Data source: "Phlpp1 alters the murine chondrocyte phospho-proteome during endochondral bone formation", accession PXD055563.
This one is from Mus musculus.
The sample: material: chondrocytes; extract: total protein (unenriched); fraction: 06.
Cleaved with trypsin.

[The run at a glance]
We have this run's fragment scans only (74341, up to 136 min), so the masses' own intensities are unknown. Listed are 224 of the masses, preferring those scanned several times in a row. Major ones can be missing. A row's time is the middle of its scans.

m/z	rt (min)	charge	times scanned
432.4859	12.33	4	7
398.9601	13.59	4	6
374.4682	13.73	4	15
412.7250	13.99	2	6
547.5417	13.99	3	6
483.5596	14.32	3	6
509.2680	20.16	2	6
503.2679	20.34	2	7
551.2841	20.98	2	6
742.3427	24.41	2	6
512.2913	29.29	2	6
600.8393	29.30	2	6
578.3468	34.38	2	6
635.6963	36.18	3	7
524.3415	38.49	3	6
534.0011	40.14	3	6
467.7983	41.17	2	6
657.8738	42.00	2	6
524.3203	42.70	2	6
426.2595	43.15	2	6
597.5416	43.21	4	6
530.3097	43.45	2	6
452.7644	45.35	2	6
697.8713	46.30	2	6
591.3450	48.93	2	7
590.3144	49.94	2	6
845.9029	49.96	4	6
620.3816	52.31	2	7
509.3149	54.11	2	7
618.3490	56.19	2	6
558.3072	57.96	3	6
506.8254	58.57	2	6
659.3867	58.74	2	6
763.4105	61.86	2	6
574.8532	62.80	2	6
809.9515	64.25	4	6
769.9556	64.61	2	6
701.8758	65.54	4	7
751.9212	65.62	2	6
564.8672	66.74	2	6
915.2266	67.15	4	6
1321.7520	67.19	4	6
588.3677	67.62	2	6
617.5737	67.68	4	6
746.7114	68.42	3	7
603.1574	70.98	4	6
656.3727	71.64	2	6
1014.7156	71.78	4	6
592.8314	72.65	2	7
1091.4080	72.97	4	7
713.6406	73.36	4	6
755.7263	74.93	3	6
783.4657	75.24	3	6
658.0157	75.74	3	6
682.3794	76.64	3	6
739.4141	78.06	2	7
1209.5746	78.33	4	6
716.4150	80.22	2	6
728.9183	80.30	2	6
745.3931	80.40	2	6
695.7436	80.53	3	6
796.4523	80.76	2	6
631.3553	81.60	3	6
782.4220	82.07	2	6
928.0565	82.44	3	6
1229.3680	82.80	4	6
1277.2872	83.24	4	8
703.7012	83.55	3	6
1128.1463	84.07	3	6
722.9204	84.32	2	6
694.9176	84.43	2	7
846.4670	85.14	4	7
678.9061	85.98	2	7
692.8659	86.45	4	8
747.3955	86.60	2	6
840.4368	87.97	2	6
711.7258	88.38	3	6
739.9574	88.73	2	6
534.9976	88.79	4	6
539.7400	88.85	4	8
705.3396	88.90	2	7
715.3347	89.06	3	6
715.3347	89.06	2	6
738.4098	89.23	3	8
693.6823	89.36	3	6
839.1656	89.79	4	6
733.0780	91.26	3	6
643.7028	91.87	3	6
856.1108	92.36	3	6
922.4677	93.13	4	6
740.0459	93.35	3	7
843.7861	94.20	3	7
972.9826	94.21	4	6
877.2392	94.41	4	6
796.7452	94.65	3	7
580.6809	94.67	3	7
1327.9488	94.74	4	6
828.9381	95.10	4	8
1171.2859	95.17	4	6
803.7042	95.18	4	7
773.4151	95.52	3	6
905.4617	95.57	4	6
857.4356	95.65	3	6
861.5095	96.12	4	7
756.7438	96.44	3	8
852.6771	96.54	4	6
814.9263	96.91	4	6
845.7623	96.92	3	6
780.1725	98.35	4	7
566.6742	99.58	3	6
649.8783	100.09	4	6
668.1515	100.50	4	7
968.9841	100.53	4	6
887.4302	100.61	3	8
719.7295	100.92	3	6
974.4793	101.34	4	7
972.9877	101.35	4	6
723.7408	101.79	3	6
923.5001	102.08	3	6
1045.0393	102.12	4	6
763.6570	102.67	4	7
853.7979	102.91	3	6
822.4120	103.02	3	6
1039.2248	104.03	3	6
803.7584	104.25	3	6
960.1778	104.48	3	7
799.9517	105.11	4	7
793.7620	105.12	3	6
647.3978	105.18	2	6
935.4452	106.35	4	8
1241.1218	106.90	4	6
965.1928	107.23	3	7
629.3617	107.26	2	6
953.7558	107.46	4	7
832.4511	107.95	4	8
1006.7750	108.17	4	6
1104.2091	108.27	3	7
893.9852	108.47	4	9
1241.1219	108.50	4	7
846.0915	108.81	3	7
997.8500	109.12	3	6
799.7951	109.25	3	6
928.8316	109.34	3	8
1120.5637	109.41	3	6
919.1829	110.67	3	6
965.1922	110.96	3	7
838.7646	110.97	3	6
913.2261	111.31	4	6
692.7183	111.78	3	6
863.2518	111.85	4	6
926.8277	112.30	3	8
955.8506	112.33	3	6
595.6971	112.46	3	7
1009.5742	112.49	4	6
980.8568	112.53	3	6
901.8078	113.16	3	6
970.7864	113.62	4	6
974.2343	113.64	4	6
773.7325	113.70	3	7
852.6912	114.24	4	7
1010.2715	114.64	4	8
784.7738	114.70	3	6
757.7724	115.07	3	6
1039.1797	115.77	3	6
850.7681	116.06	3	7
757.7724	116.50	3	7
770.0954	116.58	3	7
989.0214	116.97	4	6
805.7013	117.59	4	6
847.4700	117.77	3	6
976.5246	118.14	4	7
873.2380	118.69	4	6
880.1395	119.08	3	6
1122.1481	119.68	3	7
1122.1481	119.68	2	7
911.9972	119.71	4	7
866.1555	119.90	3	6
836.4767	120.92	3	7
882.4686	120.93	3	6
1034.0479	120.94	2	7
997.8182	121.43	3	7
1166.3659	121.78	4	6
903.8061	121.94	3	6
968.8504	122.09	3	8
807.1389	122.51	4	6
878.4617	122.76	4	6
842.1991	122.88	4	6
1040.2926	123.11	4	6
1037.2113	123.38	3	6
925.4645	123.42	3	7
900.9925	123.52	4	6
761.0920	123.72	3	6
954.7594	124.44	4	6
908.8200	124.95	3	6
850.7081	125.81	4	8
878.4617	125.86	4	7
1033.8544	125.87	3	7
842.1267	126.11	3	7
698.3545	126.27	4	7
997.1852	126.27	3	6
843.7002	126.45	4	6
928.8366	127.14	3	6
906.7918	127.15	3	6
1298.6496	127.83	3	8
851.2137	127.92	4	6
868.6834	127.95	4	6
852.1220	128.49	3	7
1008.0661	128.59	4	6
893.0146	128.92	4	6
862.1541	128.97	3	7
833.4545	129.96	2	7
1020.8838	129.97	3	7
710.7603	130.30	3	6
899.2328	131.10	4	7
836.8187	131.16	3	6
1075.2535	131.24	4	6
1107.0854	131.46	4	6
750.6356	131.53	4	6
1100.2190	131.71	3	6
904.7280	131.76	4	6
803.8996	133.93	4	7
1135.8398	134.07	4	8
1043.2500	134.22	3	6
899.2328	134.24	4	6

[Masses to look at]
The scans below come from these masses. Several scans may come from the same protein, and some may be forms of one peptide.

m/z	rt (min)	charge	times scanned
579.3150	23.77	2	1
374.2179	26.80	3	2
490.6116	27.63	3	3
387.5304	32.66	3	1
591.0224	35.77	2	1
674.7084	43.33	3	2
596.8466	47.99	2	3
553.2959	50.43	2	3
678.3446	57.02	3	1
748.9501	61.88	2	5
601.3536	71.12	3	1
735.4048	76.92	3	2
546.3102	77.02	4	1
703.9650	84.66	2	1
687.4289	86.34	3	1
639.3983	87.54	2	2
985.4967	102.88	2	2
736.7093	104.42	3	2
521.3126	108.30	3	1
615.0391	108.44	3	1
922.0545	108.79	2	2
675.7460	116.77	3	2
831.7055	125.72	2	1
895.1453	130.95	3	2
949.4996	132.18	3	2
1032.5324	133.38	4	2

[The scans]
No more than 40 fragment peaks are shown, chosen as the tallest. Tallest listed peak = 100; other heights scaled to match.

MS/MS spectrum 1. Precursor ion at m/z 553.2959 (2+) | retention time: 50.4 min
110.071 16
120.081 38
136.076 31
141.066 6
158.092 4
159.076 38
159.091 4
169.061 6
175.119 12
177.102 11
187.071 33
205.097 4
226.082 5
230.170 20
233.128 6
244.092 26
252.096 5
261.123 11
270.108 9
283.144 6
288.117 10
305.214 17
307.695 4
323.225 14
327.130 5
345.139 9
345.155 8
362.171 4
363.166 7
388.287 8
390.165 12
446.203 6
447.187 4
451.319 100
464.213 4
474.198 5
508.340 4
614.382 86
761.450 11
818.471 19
Explained peaks: [(451.319, "y1+ +K(tmtpro)"), (614.382, "y2+ +Y"), (761.450, "y3+ +F"), (818.471, "y4+ +G"), (159.076, "b2+ +TG"), (288.117, "b3+ +E"), (345.139, "b4+ +G"), (141.066, "b2-H2O+"), (270.108, "b3-H2O+"), (327.130, "b4-H2O+"), (474.198, "b5-H2O+"), (169.061, "int. GE-H2O"), (177.102, "int. GF-CO"), (187.071, "int. GE"), (205.097, "int. GF"), (226.082, "int. GEG-H2O"), (244.092, "int. GEG"), (120.081, "imm F"), (136.076, "imm Y"), (305.214, "cleaved tag")]
Leading candidate: TGEGFYK(tmtpro)
Match confidence: very high
Competing matches: none close
Protein: Hydroxyacyl-coenzyme A dehydrogenase, mitochondrial (Hadh, Q61425)

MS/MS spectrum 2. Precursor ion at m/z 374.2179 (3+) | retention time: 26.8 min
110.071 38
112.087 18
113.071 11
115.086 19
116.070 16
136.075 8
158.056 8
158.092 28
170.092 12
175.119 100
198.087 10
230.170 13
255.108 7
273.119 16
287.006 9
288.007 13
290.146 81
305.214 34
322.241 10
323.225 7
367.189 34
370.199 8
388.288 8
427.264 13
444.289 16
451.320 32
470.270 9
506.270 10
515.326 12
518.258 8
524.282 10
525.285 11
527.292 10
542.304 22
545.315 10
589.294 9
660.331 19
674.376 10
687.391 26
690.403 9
Explained peaks: [(175.119, "y1+ +R"), (290.146, "y2+ +D"), (518.258, "y4+ +LD"), (589.294, "y5+ +A"), (660.331, "y6+ +A"), (158.092, "y1-NH3+"), (273.119, "y2-NH3+"), (515.326, "b2-NH3+"), (112.087, "imm R-NH3"), (305.214, "cleaved tag")]
Leading candidate: (tmtpro)-RAALDDR
Match confidence: very high
Competing matches: none close
Protein: Scaffold attachment factor B1 (Safb, D3YXK2)

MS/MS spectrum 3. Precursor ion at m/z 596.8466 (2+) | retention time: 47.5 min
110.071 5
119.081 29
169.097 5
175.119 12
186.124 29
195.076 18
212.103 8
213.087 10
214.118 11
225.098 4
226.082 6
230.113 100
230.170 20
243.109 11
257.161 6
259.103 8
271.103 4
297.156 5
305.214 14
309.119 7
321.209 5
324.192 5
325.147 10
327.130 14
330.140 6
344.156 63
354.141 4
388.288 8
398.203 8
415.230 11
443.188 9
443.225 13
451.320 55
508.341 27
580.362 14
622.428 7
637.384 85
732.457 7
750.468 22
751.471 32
Explained peaks: [(451.320, "y1+ +K(tmtpro)"), (580.362, "y2+ +E"), (637.384, "y3+ +G"), (750.468, "y4+ +L"), (230.113, "b2+ +TQ"), (344.156, "b3+ +N"), (443.225, "b4+ +V"), (732.457, "y4-H2O+"), (212.103, "b2-H2O+"), (213.087, "b2-NH3+"), (327.130, "b3-NH3+"), (415.230, "a4+"), (186.124, "int. NV-CO"), (214.118, "int. NV"), (243.109, "int. QN"), (305.214, "cleaved tag")]
Leading candidate: TQNVLGEK(tmtpro)
Match confidence: very high
Competing matches: none close
Protein: Small ribosomal subunit protein uS3 (Rps3, P62908)

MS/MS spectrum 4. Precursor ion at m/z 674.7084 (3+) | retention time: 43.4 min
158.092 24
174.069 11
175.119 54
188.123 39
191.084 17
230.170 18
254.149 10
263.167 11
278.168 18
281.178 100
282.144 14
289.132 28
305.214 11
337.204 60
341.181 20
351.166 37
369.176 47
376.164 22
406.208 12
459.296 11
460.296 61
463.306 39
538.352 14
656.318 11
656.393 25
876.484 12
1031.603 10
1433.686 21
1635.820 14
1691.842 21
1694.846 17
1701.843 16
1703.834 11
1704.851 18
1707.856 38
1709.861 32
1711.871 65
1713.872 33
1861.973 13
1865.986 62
Explained peaks: [(538.352, "y2+ +SK(tmtpro)"), (1031.603, "y7+"), (305.214, "cleaved tag")]
Leading candidate: (tmtpro)-GSEQERPPEAVSK(tmtpro)
Match confidence: low
Competing matches: none close
Protein: Nuclear speckle splicing regulatory protein 1 (Nsrp1, Q5NCR9), if the peptide is right

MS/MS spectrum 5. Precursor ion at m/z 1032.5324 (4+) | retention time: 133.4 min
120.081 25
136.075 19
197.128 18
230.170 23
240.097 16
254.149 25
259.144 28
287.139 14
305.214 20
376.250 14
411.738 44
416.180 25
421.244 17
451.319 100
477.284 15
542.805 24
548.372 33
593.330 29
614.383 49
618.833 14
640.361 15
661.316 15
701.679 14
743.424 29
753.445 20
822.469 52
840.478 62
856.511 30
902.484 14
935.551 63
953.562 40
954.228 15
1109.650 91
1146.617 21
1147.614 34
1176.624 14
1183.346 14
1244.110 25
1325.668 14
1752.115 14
Explained peaks: [(451.319, "y1+ +K(tmtpro)"), (614.383, "y2+ +Y"), (743.424, "y3+ +E"), (856.511, "y4+ +I"), (1109.650, "y7+ +PGV"), (640.361, "b3+ +(tmtpro)-STF"), (753.445, "b4+ +L"), (840.478, "b5+ +S"), (953.562, "b6+ +L"), (822.469, "b5-H2O+"), (935.551, "b6-H2O+"), (254.149, "int. PGV"), (120.081, "imm F"), (136.075, "imm Y"), (305.214, "cleaved tag")]
Leading candidate: (tmtpro)-STFLSLMTSTASEAASYEFTTLTC(cam)IPGVIEYK(tmtpro)
Match confidence: high
Competing matches: none close
Protein: Developmentally-regulated GTP-binding protein 2 (Drg2, Q9QXB9)

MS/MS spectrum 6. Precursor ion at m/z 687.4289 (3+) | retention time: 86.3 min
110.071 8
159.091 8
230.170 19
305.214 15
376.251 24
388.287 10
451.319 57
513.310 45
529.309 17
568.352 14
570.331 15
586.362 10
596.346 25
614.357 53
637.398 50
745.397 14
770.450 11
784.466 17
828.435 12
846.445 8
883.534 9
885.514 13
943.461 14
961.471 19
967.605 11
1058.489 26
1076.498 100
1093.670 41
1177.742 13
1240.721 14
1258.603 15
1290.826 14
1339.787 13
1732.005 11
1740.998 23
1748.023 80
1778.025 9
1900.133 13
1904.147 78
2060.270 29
Explained peaks: [(529.309, "y5+"), (770.450, "y7+ +LQ"), (883.534, "y8+ +I"), (1093.670, "y10+ +PL"), (967.605, "b3+ +(tmtpro)-TEK(tmtpro)"), (1177.742, "b5+ +PL"), (1290.826, "b6+ +I"), (637.398, "b6-NH3++"), (2060.270, "precursor+"), (305.214, "cleaved tag")]
Leading candidate: (tmtpro)-TEK(tmtpro)PLILQPLGSR
Match confidence: high
Competing matches: none close
Protein: CD2-associated protein (Cd2ap, Q9JLQ0)
Looks chimeric with: (tmtpro)-AHTMTDDVTFWK(tmtpro) (3+), giving y1+ 451.319, b2+ 513.310, b3+ 614.357, b4+ 745.397, y3+ 784.466, b5+ 846.445, y4+ 885.514, b6+ 961.471, b7+ 1076.498

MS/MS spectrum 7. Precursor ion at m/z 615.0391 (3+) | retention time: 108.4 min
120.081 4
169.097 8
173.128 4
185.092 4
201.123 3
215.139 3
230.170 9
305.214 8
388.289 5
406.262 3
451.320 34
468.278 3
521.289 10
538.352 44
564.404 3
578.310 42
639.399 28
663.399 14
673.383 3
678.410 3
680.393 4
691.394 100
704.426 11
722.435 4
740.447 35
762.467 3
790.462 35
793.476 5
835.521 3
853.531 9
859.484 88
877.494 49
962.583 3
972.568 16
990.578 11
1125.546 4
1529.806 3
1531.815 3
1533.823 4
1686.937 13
Explained peaks: [(451.320, "y1+ +K(tmtpro)"), (538.352, "y2+ +S"), (639.399, "y3+ +T"), (740.447, "y4+ +T"), (853.531, "y5+ +L"), (406.262, "b1+ +(tmtpro)-T"), (521.289, "b2+ +D"), (578.310, "b3+ +G"), (691.394, "b4+ +L"), (790.462, "b5+ +V"), (877.494, "b6+ +S"), (990.578, "b7+ +L"), (722.435, "y4-H2O+"), (835.521, "y5-H2O+"), (673.383, "b4-H2O+"), (859.484, "b6-H2O+"), (972.568, "b7-H2O+"), (663.399, "a4+"), (762.467, "a5+"), (962.583, "a7+"), (173.128, "int. SL-CO"), (201.123, "int. SL"), (215.139, "int. LT"), (305.214, "cleaved tag")]
Leading candidate: (tmtpro)-TDGLVSLLTTSK(tmtpro)
Match confidence: very high
Competing matches: none close
Protein: Galactokinase (Galk1, Q9R0N0)

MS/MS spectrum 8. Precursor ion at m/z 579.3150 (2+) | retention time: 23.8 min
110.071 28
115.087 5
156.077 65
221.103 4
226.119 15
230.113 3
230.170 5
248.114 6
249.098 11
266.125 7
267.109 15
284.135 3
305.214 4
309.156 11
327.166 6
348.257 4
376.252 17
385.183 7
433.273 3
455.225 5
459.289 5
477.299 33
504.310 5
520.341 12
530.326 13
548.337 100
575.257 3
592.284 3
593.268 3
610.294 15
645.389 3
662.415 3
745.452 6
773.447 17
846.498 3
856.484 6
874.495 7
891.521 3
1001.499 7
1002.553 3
Explained peaks: [(156.077, "y1+ +H"), (284.135, "y2+ +Q"), (385.183, "y3+ +T"), (610.294, "y5+ +PQ"), (376.252, "b1+ +(tmtpro)-A"), (477.299, "b2+ +T"), (548.337, "b3+ +A"), (645.389, "b4+ +P"), (773.447, "b5+ +Q"), (874.495, "b6+ +T"), (1002.553, "b7+ +Q"), (266.125, "y2-H2O+"), (267.109, "y2-NH3+"), (592.284, "y5-H2O+"), (593.268, "y5-NH3+"), (459.289, "b2-H2O+"), (530.326, "b3-H2O+"), (856.484, "b6-H2O+"), (348.257, "a1+"), (520.341, "a3+"), (745.452, "a5+"), (846.498, "a6+"), (226.119, "int. PQ"), (230.113, "int. QT"), (309.156, "int. PQT-H2O"), (327.166, "int. PQT"), (455.225, "int. PQTQ"), (110.071, "imm H"), (305.214, "cleaved tag")]
Leading candidate: (tmtpro)-ATAPQTQH
Match confidence: very high
Competing matches: none close
Protein: Elongation factor 1-delta (Eef1d, P57776)

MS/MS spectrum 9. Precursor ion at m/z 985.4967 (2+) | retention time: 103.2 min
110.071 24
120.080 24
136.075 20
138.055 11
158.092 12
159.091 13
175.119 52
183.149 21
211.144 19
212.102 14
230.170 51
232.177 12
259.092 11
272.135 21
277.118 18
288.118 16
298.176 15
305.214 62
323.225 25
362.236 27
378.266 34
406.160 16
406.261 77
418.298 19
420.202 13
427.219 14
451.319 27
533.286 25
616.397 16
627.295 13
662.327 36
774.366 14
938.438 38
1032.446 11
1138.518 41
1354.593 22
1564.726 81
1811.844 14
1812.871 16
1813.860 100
Explained peaks: [(175.119, "y1+ +R"), (420.202, "y3+ +MN"), (533.286, "y4+ +I"), (662.327, "y5+ +E"), (938.438, "y7+ +FE"), (1138.518, "y9+ +AE"), (1354.593, "y11+ +SE"), (1564.726, "y13+ +PL"), (406.261, "b1+ +(tmtpro)-T"), (616.397, "b3+ +PL"), (158.092, "y1-NH3+"), (272.135, "y2-NH3+"), (378.266, "a1+"), (183.149, "int. PL-CO"), (211.144, "int. PL"), (259.092, "int. EE"), (277.118, "int. EF"), (288.118, "int. SEA"), (298.176, "int. PLS"), (406.160, "int. EFE"), (427.219, "int. PLSE"), (627.295, "int. PLSEAE"), (120.080, "imm F"), (305.214, "cleaved tag")]
Leading candidate: (tmtpro)-TPLSEAEFEEIMNR
Match confidence: very high
Competing matches: none close
Protein: Cleavage and polyadenylation specificity factor subunit 6 (Cpsf6, Q6NVF9)

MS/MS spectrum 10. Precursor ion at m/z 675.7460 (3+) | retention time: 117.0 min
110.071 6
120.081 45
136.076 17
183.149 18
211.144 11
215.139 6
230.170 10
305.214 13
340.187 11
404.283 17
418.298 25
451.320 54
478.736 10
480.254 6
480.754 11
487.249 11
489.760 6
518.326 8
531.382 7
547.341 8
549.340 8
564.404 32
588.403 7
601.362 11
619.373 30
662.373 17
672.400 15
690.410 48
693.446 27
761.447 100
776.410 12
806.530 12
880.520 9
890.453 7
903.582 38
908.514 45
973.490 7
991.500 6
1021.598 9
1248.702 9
Explained peaks: [(451.320, "y1+ +K(tmtpro)"), (564.404, "y2+ +L"), (693.446, "y3+ +E"), (806.530, "y4+ +L"), (903.582, "y5+ +P"), (404.283, "b1+ +(tmtpro)-V"), (518.326, "b2+ +N"), (619.373, "b3+ +T"), (690.410, "b4+ +A"), (761.447, "b5+ +A"), (908.514, "b6+ +F"), (1021.598, "b7+ +L"), (601.362, "b3-H2O+"), (672.400, "b4-H2O+"), (880.520, "a6+"), (183.149, "int. PL-CO"), (211.144, "int. PL"), (215.139, "int. LT"), (340.187, "int. PLE"), (120.081, "imm F"), (305.214, "cleaved tag")]
Leading candidate: (tmtpro)-VNTAAFLTPLELK(tmtpro)
Match confidence: very high
Competing matches: none close
Protein: CD2-associated protein (Cd2ap, Q9JLQ0)

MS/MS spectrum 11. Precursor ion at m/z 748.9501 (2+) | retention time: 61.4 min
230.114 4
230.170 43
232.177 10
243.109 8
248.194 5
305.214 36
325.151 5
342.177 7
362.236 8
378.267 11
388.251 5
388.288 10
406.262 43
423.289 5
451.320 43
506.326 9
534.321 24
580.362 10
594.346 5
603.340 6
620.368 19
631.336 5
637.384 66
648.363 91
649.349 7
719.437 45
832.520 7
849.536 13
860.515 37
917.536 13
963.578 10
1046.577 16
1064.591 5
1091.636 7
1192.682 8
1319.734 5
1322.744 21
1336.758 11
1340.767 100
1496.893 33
Against scan 3, this peptide measures about 304.21 Da heavier. The peaks in common include scan 3's y1+, y2+ and y3+. Moved by the same mass: that scan's b2+ to 534.321, b3+ to 648.363.
Explained peaks: [(451.320, "y1+ +K(tmtpro)"), (580.362, "y2+ +E"), (637.384, "y3+ +G"), (849.536, "y5+ +VL"), (963.578, "y6+ +N"), (1091.636, "y7+ +Q"), (406.262, "b1+ +(tmtpro)-T"), (534.321, "b2+ +Q"), (648.363, "b3+ +N"), (860.515, "b5+ +VL"), (917.536, "b6+ +G"), (1046.577, "b7+ +E"), (631.336, "b3-NH3+"), (378.267, "a1+"), (506.326, "a2+"), (620.368, "a3+"), (832.520, "a5+"), (1496.893, "precursor+"), (243.109, "int. QN"), (342.177, "int. QNV"), (305.214, "cleaved tag")]
Leading candidate: (tmtpro)-TQNVLGEK(tmtpro)
Match confidence: very high
Competing matches: none close
Protein: Small ribosomal subunit protein uS3 (Rps3, P62908)

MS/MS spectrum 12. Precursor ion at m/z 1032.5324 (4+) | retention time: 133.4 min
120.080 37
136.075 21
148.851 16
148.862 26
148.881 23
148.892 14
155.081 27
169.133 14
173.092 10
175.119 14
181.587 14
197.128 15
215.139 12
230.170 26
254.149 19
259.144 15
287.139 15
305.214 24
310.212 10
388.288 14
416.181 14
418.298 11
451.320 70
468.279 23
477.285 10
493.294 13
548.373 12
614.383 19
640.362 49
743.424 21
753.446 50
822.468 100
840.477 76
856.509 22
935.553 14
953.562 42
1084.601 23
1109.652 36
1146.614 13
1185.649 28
Same precursor as scan 5 and at about the same time. Shared peaks include that scan's b4+, b5+, b6+, y1+, y2+, y3+, y4+ and y7+.
Explained peaks: [(451.320, "y1+ +K(tmtpro)"), (614.383, "y2+ +Y"), (743.424, "y3+ +E"), (856.509, "y4+ +I"), (1109.652, "y7+ +PGV"), (493.294, "b2+ +(tmtpro)-ST"), (640.362, "b3+ +F"), (753.446, "b4+ +L"), (840.477, "b5+ +S"), (953.562, "b6+ +L"), (1084.601, "b7+ +M"), (1185.649, "b8+ +T"), (822.468, "b5-H2O+"), (935.553, "b6-H2O+"), (155.081, "int. PG"), (173.092, "int. TA"), (197.128, "int. TL-H2O"), (215.139, "int. TL"), (254.149, "int. PGV"), (120.080, "imm F"), (136.075, "imm Y"), (305.214, "cleaved tag")]
Leading candidate: (tmtpro)-STFLSLMTSTASEAASYEFTTLTC(cam)IPGVIEYK(tmtpro)
Match confidence: high
Competing matches: none close
Protein: Developmentally-regulated GTP-binding protein 2 (Drg2, Q9QXB9)

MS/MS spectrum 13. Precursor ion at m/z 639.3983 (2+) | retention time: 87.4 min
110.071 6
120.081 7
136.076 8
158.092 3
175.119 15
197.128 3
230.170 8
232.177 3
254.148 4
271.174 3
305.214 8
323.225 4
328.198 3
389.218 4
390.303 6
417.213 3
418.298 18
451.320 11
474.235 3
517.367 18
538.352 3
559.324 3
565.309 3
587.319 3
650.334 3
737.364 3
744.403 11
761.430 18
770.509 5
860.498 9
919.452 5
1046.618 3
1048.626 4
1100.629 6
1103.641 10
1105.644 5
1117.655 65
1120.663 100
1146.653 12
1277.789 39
Explained peaks: [(175.119, "y1+ +R"), (565.309, "y5+"), (761.430, "y7+ +PV"), (860.498, "y8+ +V"), (418.298, "b1+ +(tmtpro)-L"), (517.367, "b2+ +V"), (770.509, "b5+ +PVG"), (158.092, "y1-NH3+"), (271.174, "y2-NH3+"), (328.198, "y3-NH3+"), (744.403, "y7-NH3+"), (390.303, "a1+"), (1277.789, "precursor+"), (254.148, "int. PVG"), (417.213, "int. PVGY"), (474.235, "int. PVGYG"), (587.319, "int. PVGYGI"), (136.076, "imm Y"), (305.214, "cleaved tag")]
Leading candidate: (tmtpro)-LVPVGYGIR
Match confidence: very high
Competing matches: none close
Protein: Elongation factor 1-delta (Eef1d, P57776)

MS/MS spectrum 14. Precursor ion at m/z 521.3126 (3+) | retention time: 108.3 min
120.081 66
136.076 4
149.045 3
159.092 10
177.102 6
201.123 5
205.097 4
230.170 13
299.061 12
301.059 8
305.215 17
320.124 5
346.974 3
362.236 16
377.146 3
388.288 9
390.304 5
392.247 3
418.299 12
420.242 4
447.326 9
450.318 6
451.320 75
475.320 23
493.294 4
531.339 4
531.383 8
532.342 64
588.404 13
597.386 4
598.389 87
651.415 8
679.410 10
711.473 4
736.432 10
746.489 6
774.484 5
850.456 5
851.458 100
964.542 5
Explained peaks: [(451.320, "y1+ +K(tmtpro)"), (598.389, "y2+ +F"), (711.473, "y3+ +I"), (362.236, "b1+ +(tmtpro)-G"), (475.320, "b2+ +I"), (532.342, "b3+ +G"), (679.410, "b4+ +F"), (736.432, "b5+ +G"), (851.458, "b6+ +D"), (964.542, "b7+ +I"), (447.326, "a2+"), (651.415, "a4+"), (177.102, "int. GF-CO"), (205.097, "int. GF"), (320.124, "int. FGD"), (377.146, "int. GFGD"), (120.081, "imm F"), (305.215, "cleaved tag")]
Leading candidate: (tmtpro)-GIGFGDIFK(tmtpro)
Match confidence: very high
Competing matches: none close
Protein: CD2-associated protein (Cd2ap, Q9JLQ0)

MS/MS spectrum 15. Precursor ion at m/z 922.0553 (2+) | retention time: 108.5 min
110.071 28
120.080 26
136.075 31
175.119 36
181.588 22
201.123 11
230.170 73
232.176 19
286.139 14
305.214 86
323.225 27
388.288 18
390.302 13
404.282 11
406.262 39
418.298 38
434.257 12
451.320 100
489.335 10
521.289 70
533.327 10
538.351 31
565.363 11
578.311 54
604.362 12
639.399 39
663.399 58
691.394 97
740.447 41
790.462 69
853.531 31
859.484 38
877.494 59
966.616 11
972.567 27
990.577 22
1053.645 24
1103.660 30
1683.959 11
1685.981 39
The same neutral mass as scan 7, in a different charge state and at about the same time. Recurring here: that scan's b5+, b6+, b7+, y1+, y2+, y3+, y4+ and y5+.
Explained peaks: [(451.320, "y1+ +K(tmtpro)"), (538.351, "y2+ +S"), (639.399, "y3+ +T"), (740.447, "y4+ +T"), (853.531, "y5+ +L"), (966.616, "y6+ +L"), (1053.645, "y7+ +S"), (406.262, "b1+ +(tmtpro)-T"), (521.289, "b2+ +D"), (578.311, "b3+ +G"), (691.394, "b4+ +L"), (790.462, "b5+ +V"), (877.494, "b6+ +S"), (990.577, "b7+ +L"), (1103.660, "b8+ +L"), (859.484, "b6-H2O+"), (972.567, "b7-H2O+"), (663.399, "a4+"), (201.123, "int. SL"), (286.139, "int. DGL"), (305.214, "cleaved tag")]
Leading candidate: (tmtpro)-TDGLVSLLTTSK(tmtpro)
Match confidence: very high
Competing matches: none close
Protein: Galactokinase (Galk1, Q9R0N0)

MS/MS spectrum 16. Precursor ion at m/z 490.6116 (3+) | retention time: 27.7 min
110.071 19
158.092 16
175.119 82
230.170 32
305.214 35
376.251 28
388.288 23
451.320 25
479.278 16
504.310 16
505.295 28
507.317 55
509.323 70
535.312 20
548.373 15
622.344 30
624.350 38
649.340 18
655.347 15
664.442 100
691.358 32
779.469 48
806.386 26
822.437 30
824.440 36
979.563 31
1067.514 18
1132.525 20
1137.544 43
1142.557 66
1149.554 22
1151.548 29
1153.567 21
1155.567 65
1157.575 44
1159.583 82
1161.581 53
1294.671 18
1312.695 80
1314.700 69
Explained peaks: [(175.119, "y1+ +R"), (664.442, "y3+ +GK(tmtpro)"), (779.469, "y4+ +D"), (376.251, "b1+ +(tmtpro)-A"), (505.295, "b2+ +E"), (691.358, "b4+ +AD"), (806.386, "b5+ +D"), (158.092, "y1-NH3+"), (305.214, "cleaved tag")]
Leading candidate: (tmtpro)-AEADDGK(tmtpro)R
Match confidence: very high
Competing matches: none close
Protein: CD2-associated protein (Cd2ap, Q9JLQ0)

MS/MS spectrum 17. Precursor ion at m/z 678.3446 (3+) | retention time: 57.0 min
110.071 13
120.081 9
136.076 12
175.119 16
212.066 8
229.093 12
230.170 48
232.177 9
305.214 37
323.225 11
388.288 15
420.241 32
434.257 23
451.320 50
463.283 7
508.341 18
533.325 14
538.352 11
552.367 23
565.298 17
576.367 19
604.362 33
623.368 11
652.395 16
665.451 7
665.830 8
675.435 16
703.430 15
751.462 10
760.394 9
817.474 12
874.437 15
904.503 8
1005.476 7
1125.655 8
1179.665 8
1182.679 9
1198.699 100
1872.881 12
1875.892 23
Explained peaks: [(175.119, "y1+ +R"), (760.394, "y8+"), (874.437, "y9+ +N"), (1005.476, "y10+ +M"), (665.830, "b8++"), (120.081, "imm F"), (136.076, "imm Y"), (305.214, "cleaved tag")]
Leading candidate: (tmtpro)-RFYEQMNGPVTSGSR
Match confidence: high
Competing matches: none close
Protein: Elongation factor 1-delta (Eef1d, P57776)
Looks chimeric with: (tmtpro)-DLAVNSK(tmtpro) (2+), giving y1+ 451.320, b2+ 533.325, y2+ 538.352, b3+ 604.362, y3+ 652.395, b4+ 703.430, y4+ 751.462, b5+ 817.474, b6+ 904.503

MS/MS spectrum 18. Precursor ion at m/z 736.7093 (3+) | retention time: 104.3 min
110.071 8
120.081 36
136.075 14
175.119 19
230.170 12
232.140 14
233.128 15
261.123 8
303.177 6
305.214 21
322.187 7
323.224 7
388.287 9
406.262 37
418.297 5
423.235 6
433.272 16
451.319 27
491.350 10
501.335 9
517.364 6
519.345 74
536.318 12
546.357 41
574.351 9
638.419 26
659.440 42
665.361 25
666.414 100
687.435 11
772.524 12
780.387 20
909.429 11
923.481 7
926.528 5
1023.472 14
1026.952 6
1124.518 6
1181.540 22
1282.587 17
Explained peaks: [(175.119, "y1+ +R"), (322.187, "y2+ +F"), (423.235, "y3+ +T"), (536.318, "y4+ +L"), (665.361, "y5+ +E"), (780.387, "y6+ +D"), (909.429, "y7+ +E"), (1023.472, "y8+ +N"), (1124.518, "y9+ +T"), (1181.540, "y10+ +G"), (1282.587, "y11+ +T"), (406.262, "b1+ +(tmtpro)-T"), (519.345, "b2+ +L"), (666.414, "b3+ +F"), (926.528, "b5+ +PY"), (501.335, "b2-H2O+"), (491.350, "a2+"), (638.419, "a3+"), (233.128, "int. PY-CO"), (261.123, "int. PY"), (120.081, "imm F"), (136.075, "imm Y"), (305.214, "cleaved tag")]
Leading candidate: (tmtpro)-TLFPYTGTNEDELTFR
Match confidence: very high
Competing matches: none close
Protein: CD2-associated protein (Cd2ap, Q9JLQ0)

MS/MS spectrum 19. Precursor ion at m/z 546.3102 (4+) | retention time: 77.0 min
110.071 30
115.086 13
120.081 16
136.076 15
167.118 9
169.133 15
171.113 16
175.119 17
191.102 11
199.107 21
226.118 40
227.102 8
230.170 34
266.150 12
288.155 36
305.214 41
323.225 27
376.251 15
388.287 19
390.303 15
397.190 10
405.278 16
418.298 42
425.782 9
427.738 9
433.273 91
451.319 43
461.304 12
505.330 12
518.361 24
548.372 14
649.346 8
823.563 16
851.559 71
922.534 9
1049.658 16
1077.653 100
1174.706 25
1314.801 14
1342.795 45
Explained peaks: [(191.102, "y2+ +TA"), (288.155, "y3+ +P"), (851.559, "b3+ +(tmtpro)-GGK(tmtpro)"), (1077.653, "b5+ +PE"), (1174.706, "b6+ +P"), (1342.795, "b8+ +PA"), (823.563, "a3+"), (1049.658, "a5+"), (1314.801, "a8+"), (266.150, "int. PPA"), (397.190, "int. PPAM"), (305.214, "cleaved tag")]
Leading candidate: (tmtpro)-GGK(tmtpro)PEPPAMPQPVPTA
Match confidence: high
Competing matches: none close
Protein: Small ribosomal subunit protein uS3 (Rps3, P62908)

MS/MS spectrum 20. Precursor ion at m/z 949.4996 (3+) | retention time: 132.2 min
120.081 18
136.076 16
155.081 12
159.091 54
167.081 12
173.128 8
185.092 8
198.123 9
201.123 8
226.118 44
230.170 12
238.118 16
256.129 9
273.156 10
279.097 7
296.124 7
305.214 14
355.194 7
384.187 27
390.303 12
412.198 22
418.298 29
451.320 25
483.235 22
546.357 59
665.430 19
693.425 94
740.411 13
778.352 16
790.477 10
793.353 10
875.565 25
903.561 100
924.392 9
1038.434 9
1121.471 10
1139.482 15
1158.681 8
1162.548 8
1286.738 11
Explained peaks: [(296.124, "y2+ +NY"), (778.352, "y6+"), (418.298, "b1+ +(tmtpro)-L"), (546.357, "b2+ +Q"), (693.425, "b3+ +F"), (790.477, "b4+ +P"), (903.561, "b5+ +L"), (1158.681, "b8+ +PSA"), (1286.738, "b9+ +Q"), (279.097, "y2-NH3+"), (390.303, "a1+"), (665.430, "a3+"), (875.565, "a5+"), (155.081, "int. PG"), (167.081, "int. PS-H2O"), (173.128, "int. SL-CO"), (185.092, "int. PS"), (198.123, "int. PQ-CO"), (201.123, "int. SL"), (226.118, "int. PQ"), (238.118, "int. PSA-H2O"), (256.129, "int. PSA"), (384.187, "int. PSAQ"), (412.198, "int. PQW"), (483.235, "int. PQWA"), (120.081, "imm F"), (136.076, "imm Y"), (159.091, "imm W"), (305.214, "cleaved tag")]
Leading candidate: (tmtpro)-LQFPLPSAQWSLEPGIPQWANY
Match confidence: high
Competing matches: none close
Protein: Galactokinase (Galk1, Q9R0N0)

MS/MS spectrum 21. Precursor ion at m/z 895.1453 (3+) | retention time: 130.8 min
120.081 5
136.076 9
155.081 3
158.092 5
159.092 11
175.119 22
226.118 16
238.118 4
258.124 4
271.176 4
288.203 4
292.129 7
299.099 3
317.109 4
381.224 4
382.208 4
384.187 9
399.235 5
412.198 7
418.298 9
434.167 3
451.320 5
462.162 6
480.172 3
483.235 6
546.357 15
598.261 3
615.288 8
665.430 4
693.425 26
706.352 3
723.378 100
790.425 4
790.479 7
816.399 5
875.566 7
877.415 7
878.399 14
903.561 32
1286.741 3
Relative to scan 20, the neutral mass is about 163.06 Da lighter. Recurring here: that scan's b1+, b2+, b3+, b4+, b5+ and b9+. Shifted by that mass: that scan's y6+ to 615.288 (y5+ here).
Explained peaks: [(615.288, "y5+"), (418.298, "b1+ +(tmtpro)-L"), (546.357, "b2+ +Q"), (693.425, "b3+ +F"), (790.479, "b4+ +P"), (903.561, "b5+ +L"), (1286.741, "b9+"), (598.261, "y5-NH3+"), (665.430, "a3+"), (875.566, "a5+"), (384.187, "int. PSAQ"), (412.198, "int. PQW"), (483.235, "int. PQWA"), (120.081, "imm F"), (159.092, "imm W")]
Leading candidate: (tmtpro)-LQFPLPSAQWSLEPGIPQWAN
Match confidence: high
Competing matches: none close
Protein: Galactokinase (Galk1, Q9R0N0)

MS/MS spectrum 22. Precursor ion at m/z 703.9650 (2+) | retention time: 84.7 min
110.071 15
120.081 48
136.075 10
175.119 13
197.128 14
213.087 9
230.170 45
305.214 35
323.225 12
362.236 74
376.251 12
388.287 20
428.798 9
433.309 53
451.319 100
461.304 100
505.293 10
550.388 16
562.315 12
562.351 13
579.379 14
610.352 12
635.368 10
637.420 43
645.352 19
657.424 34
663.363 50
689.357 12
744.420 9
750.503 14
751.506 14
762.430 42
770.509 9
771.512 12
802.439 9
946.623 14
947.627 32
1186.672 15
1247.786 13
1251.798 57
Explained peaks: [(451.319, "y1+ +K(tmtpro)"), (550.388, "y2+ +V"), (637.420, "y3+ +S"), (750.503, "y4+ +I"), (946.623, "y6+ +PV"), (362.236, "b1+ +(tmtpro)-G"), (461.304, "b2+ +V"), (657.424, "b4+ +PV"), (770.509, "b5+ +I"), (433.309, "a2+"), (197.128, "int. VP"), (305.214, "cleaved tag")]
Leading candidate: (tmtpro)-GVPVISVK(tmtpro)
Match confidence: very high
Competing matches: none close
Protein: Scaffold attachment factor B1 (Safb, D3YXK2)

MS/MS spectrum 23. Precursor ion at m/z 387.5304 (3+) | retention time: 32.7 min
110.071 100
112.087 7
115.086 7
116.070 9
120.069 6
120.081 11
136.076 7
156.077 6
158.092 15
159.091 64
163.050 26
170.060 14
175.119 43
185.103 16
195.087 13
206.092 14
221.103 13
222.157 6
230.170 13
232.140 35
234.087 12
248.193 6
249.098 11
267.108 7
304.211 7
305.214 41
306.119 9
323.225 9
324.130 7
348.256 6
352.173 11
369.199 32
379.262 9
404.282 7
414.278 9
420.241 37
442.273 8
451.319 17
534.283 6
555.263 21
Explained peaks: [(175.119, "y1+ +R"), (232.140, "y2+ +G"), (369.199, "y3+ +H"), (185.103, "y3++"), (555.263, "y5+ +GE"), (420.241, "b1+ +(tmtpro)-D"), (158.092, "y1-NH3+"), (352.173, "y3-NH3+"), (195.087, "int. HG"), (249.098, "int. EH-H2O"), (267.108, "int. EH"), (306.119, "int. GEH-H2O"), (324.130, "int. GEH"), (110.071, "imm H"), (112.087, "imm R-NH3"), (159.091, "imm W"), (305.214, "cleaved tag")]
Leading candidate: (tmtpro)-DWGEHGR
Match confidence: very high
Competing matches: none close
Protein: Scaffold attachment factor B1 (Safb, D3YXK2)

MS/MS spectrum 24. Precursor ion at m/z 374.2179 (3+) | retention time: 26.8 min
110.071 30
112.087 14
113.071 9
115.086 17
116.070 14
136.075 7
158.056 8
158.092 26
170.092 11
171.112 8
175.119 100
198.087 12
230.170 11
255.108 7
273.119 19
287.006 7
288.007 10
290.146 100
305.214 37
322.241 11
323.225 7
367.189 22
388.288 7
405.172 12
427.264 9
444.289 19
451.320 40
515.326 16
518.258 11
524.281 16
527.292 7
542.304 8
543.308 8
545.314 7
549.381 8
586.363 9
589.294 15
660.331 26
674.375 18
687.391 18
The same precursor as scan 2 and at about the same time. The peaks in common include that scan's y1+, y2+, y4+, y5+ and y6+.
Explained peaks: [(175.119, "y1+ +R"), (290.146, "y2+ +D"), (405.172, "y3+ +D"), (518.258, "y4+ +L"), (589.294, "y5+ +A"), (660.331, "y6+ +A"), (158.092, "y1-NH3+"), (273.119, "y2-NH3+"), (515.326, "b2-NH3+"), (586.363, "b3-NH3+"), (112.087, "imm R-NH3"), (305.214, "cleaved tag")]
Leading candidate: (tmtpro)-RAALDDR
Match confidence: very high
Competing matches: none close
Protein: Scaffold attachment factor B1 (Safb, D3YXK2)

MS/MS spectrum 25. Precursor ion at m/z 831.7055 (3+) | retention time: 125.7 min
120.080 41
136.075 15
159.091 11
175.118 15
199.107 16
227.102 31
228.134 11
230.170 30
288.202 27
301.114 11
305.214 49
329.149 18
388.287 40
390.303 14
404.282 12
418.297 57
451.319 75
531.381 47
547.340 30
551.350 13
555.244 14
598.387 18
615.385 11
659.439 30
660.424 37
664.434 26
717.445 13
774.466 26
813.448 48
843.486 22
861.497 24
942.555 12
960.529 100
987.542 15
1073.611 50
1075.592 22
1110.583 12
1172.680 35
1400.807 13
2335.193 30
Explained peaks: none
Leading candidate: none found

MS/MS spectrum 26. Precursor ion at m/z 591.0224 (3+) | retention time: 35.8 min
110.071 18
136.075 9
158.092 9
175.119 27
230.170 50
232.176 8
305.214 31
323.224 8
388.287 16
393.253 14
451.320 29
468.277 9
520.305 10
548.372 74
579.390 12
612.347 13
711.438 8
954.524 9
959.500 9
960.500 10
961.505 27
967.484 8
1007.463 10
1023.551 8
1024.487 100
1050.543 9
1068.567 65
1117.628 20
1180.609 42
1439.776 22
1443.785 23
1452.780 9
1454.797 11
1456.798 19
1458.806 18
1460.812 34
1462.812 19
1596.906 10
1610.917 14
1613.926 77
Explained peaks: [(451.320, "y1+ +K(tmtpro)"), (548.372, "y2+ +P"), (612.347, "b5++"), (305.214, "cleaved tag")]
Leading candidate: (tmtpro)-K(tmtpro)EENNPK(tmtpro)
Match confidence: high
Competing matches: none close
Protein: Nuclear speckle splicing regulatory protein 1 (Nsrp1, Q5NCR9)

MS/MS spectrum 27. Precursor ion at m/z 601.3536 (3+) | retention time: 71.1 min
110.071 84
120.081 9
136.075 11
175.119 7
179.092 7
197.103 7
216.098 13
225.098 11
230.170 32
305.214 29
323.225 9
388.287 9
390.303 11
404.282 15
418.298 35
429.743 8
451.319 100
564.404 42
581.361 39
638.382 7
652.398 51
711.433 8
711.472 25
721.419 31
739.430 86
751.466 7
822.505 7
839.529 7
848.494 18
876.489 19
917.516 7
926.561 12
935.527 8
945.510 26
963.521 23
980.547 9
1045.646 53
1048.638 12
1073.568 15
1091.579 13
Explained peaks: [(451.319, "y1+ +K(tmtpro)"), (564.404, "y2+ +I"), (711.472, "y3+ +F"), (839.529, "y4+ +Q"), (926.561, "y5+ +S"), (418.298, "b1+ +(tmtpro)-L"), (581.361, "b2+ +Y"), (652.398, "b3+ +A"), (739.430, "b4+ +S"), (876.489, "b5+ +H"), (963.521, "b6+ +S"), (1091.579, "b7+ +Q"), (822.505, "y4-NH3+"), (721.419, "b4-H2O+"), (429.743, "b5-H2O++"), (945.510, "b6-H2O+"), (1073.568, "b7-H2O+"), (390.303, "a1+"), (711.433, "a4+"), (848.494, "a5+"), (935.527, "a6+"), (197.103, "int. SH-CO"), (216.098, "int. SQ"), (225.098, "int. SH"), (110.071, "imm H"), (120.081, "imm F"), (136.075, "imm Y"), (305.214, "cleaved tag")]
Leading candidate: (tmtpro)-LYASHSQFIK(tmtpro)
Match confidence: very high
Competing matches: none close
Protein: ADP-ribose pyrophosphatase, mitochondrial (Nudt9, Q8BVU5)

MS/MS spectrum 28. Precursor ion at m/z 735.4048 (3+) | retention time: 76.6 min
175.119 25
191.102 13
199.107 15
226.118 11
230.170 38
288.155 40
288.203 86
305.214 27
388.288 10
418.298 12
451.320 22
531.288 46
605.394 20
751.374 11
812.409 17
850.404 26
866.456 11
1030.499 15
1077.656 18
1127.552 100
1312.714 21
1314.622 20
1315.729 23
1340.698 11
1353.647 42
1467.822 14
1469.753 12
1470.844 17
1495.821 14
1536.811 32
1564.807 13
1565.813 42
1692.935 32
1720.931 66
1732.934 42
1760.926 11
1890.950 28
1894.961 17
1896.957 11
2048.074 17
Explained peaks: none
Leading candidate: no reliable match

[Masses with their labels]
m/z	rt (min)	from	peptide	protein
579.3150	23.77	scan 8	(tmtpro)-ATAPQTQH	Eef1d
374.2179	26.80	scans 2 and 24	(tmtpro)-RAALDDR	Safb
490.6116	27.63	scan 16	(tmtpro)-AEADDGK(tmtpro)R	Cd2ap
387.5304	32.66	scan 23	(tmtpro)-DWGEHGR	Safb
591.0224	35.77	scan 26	(tmtpro)-K(tmtpro)EENNPK(tmtpro)	Nsrp1
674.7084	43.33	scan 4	(tmtpro)-GSEQERPPEAVSK(tmtpro) (uncertain)	Nsrp1, if the peptide is right
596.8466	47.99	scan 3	TQNVLGEK(tmtpro)	Rps3
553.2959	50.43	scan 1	TGEGFYK(tmtpro)	Hadh
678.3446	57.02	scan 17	(tmtpro)-RFYEQMNGPVTSGSR	Eef1d
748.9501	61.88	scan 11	(tmtpro)-TQNVLGEK(tmtpro)	Rps3
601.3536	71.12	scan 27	(tmtpro)-LYASHSQFIK(tmtpro)	Nudt9
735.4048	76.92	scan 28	no label	-
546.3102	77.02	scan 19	(tmtpro)-GGK(tmtpro)PEPPAMPQPVPTA	Rps3
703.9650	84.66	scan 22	(tmtpro)-GVPVISVK(tmtpro)	Safb
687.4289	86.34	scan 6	(tmtpro)-TEK(tmtpro)PLILQPLGSR	Cd2ap
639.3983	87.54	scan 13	(tmtpro)-LVPVGYGIR	Eef1d
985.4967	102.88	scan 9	(tmtpro)-TPLSEAEFEEIMNR	Cpsf6
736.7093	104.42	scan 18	(tmtpro)-TLFPYTGTNEDELTFR	Cd2ap
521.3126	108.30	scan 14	(tmtpro)-GIGFGDIFK(tmtpro)	Cd2ap
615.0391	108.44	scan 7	(tmtpro)-TDGLVSLLTTSK(tmtpro)	Galk1
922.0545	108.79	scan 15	(tmtpro)-TDGLVSLLTTSK(tmtpro)	Galk1
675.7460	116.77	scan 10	(tmtpro)-VNTAAFLTPLELK(tmtpro)	Cd2ap
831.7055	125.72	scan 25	no label	-
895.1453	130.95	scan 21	(tmtpro)-LQFPLPSAQWSLEPGIPQWAN	Galk1
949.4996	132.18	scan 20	(tmtpro)-LQFPLPSAQWSLEPGIPQWANY	Galk1
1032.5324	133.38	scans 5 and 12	(tmtpro)-STFLSLMTSTASEAASYEFTTLTC(cam)IPGVIEYK(tmtpro)	Drg2

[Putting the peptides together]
- Scans 2, 22, 23 and 24: 3 peptides of Scaffold attachment factor B1 (Safb, D3YXK2). These scans cover residues 593-600, 751-757 and 841-847 of its 937 residues.
- Scans 3, 11 and 19: 2 peptides of Small ribosomal subunit protein uS3 (Rps3, P62908). These scans cover residues 55-62 and 228-243 of its 243 residues.
- Scans 6, 10, 14, 16 and 18: 5 peptides of CD2-associated protein (Cd2ap, Q9JLQ0). These scans cover residues 213-221, 241-253, 276-291, 556-568 and 571-578 of its 637 residues.
- Scans 7, 15, 20 and 21: 3 peptides of Galactokinase (Galk1, Q9R0N0). These scans cover residues 69-80 and 88-109 of its 392 residues.
- Scans 8, 13 and 17: 3 peptides of Elongation factor 1-delta (Eef1d, P57776). These scans cover residues 24-38, 124-131 and 233-241 of its 281 residues.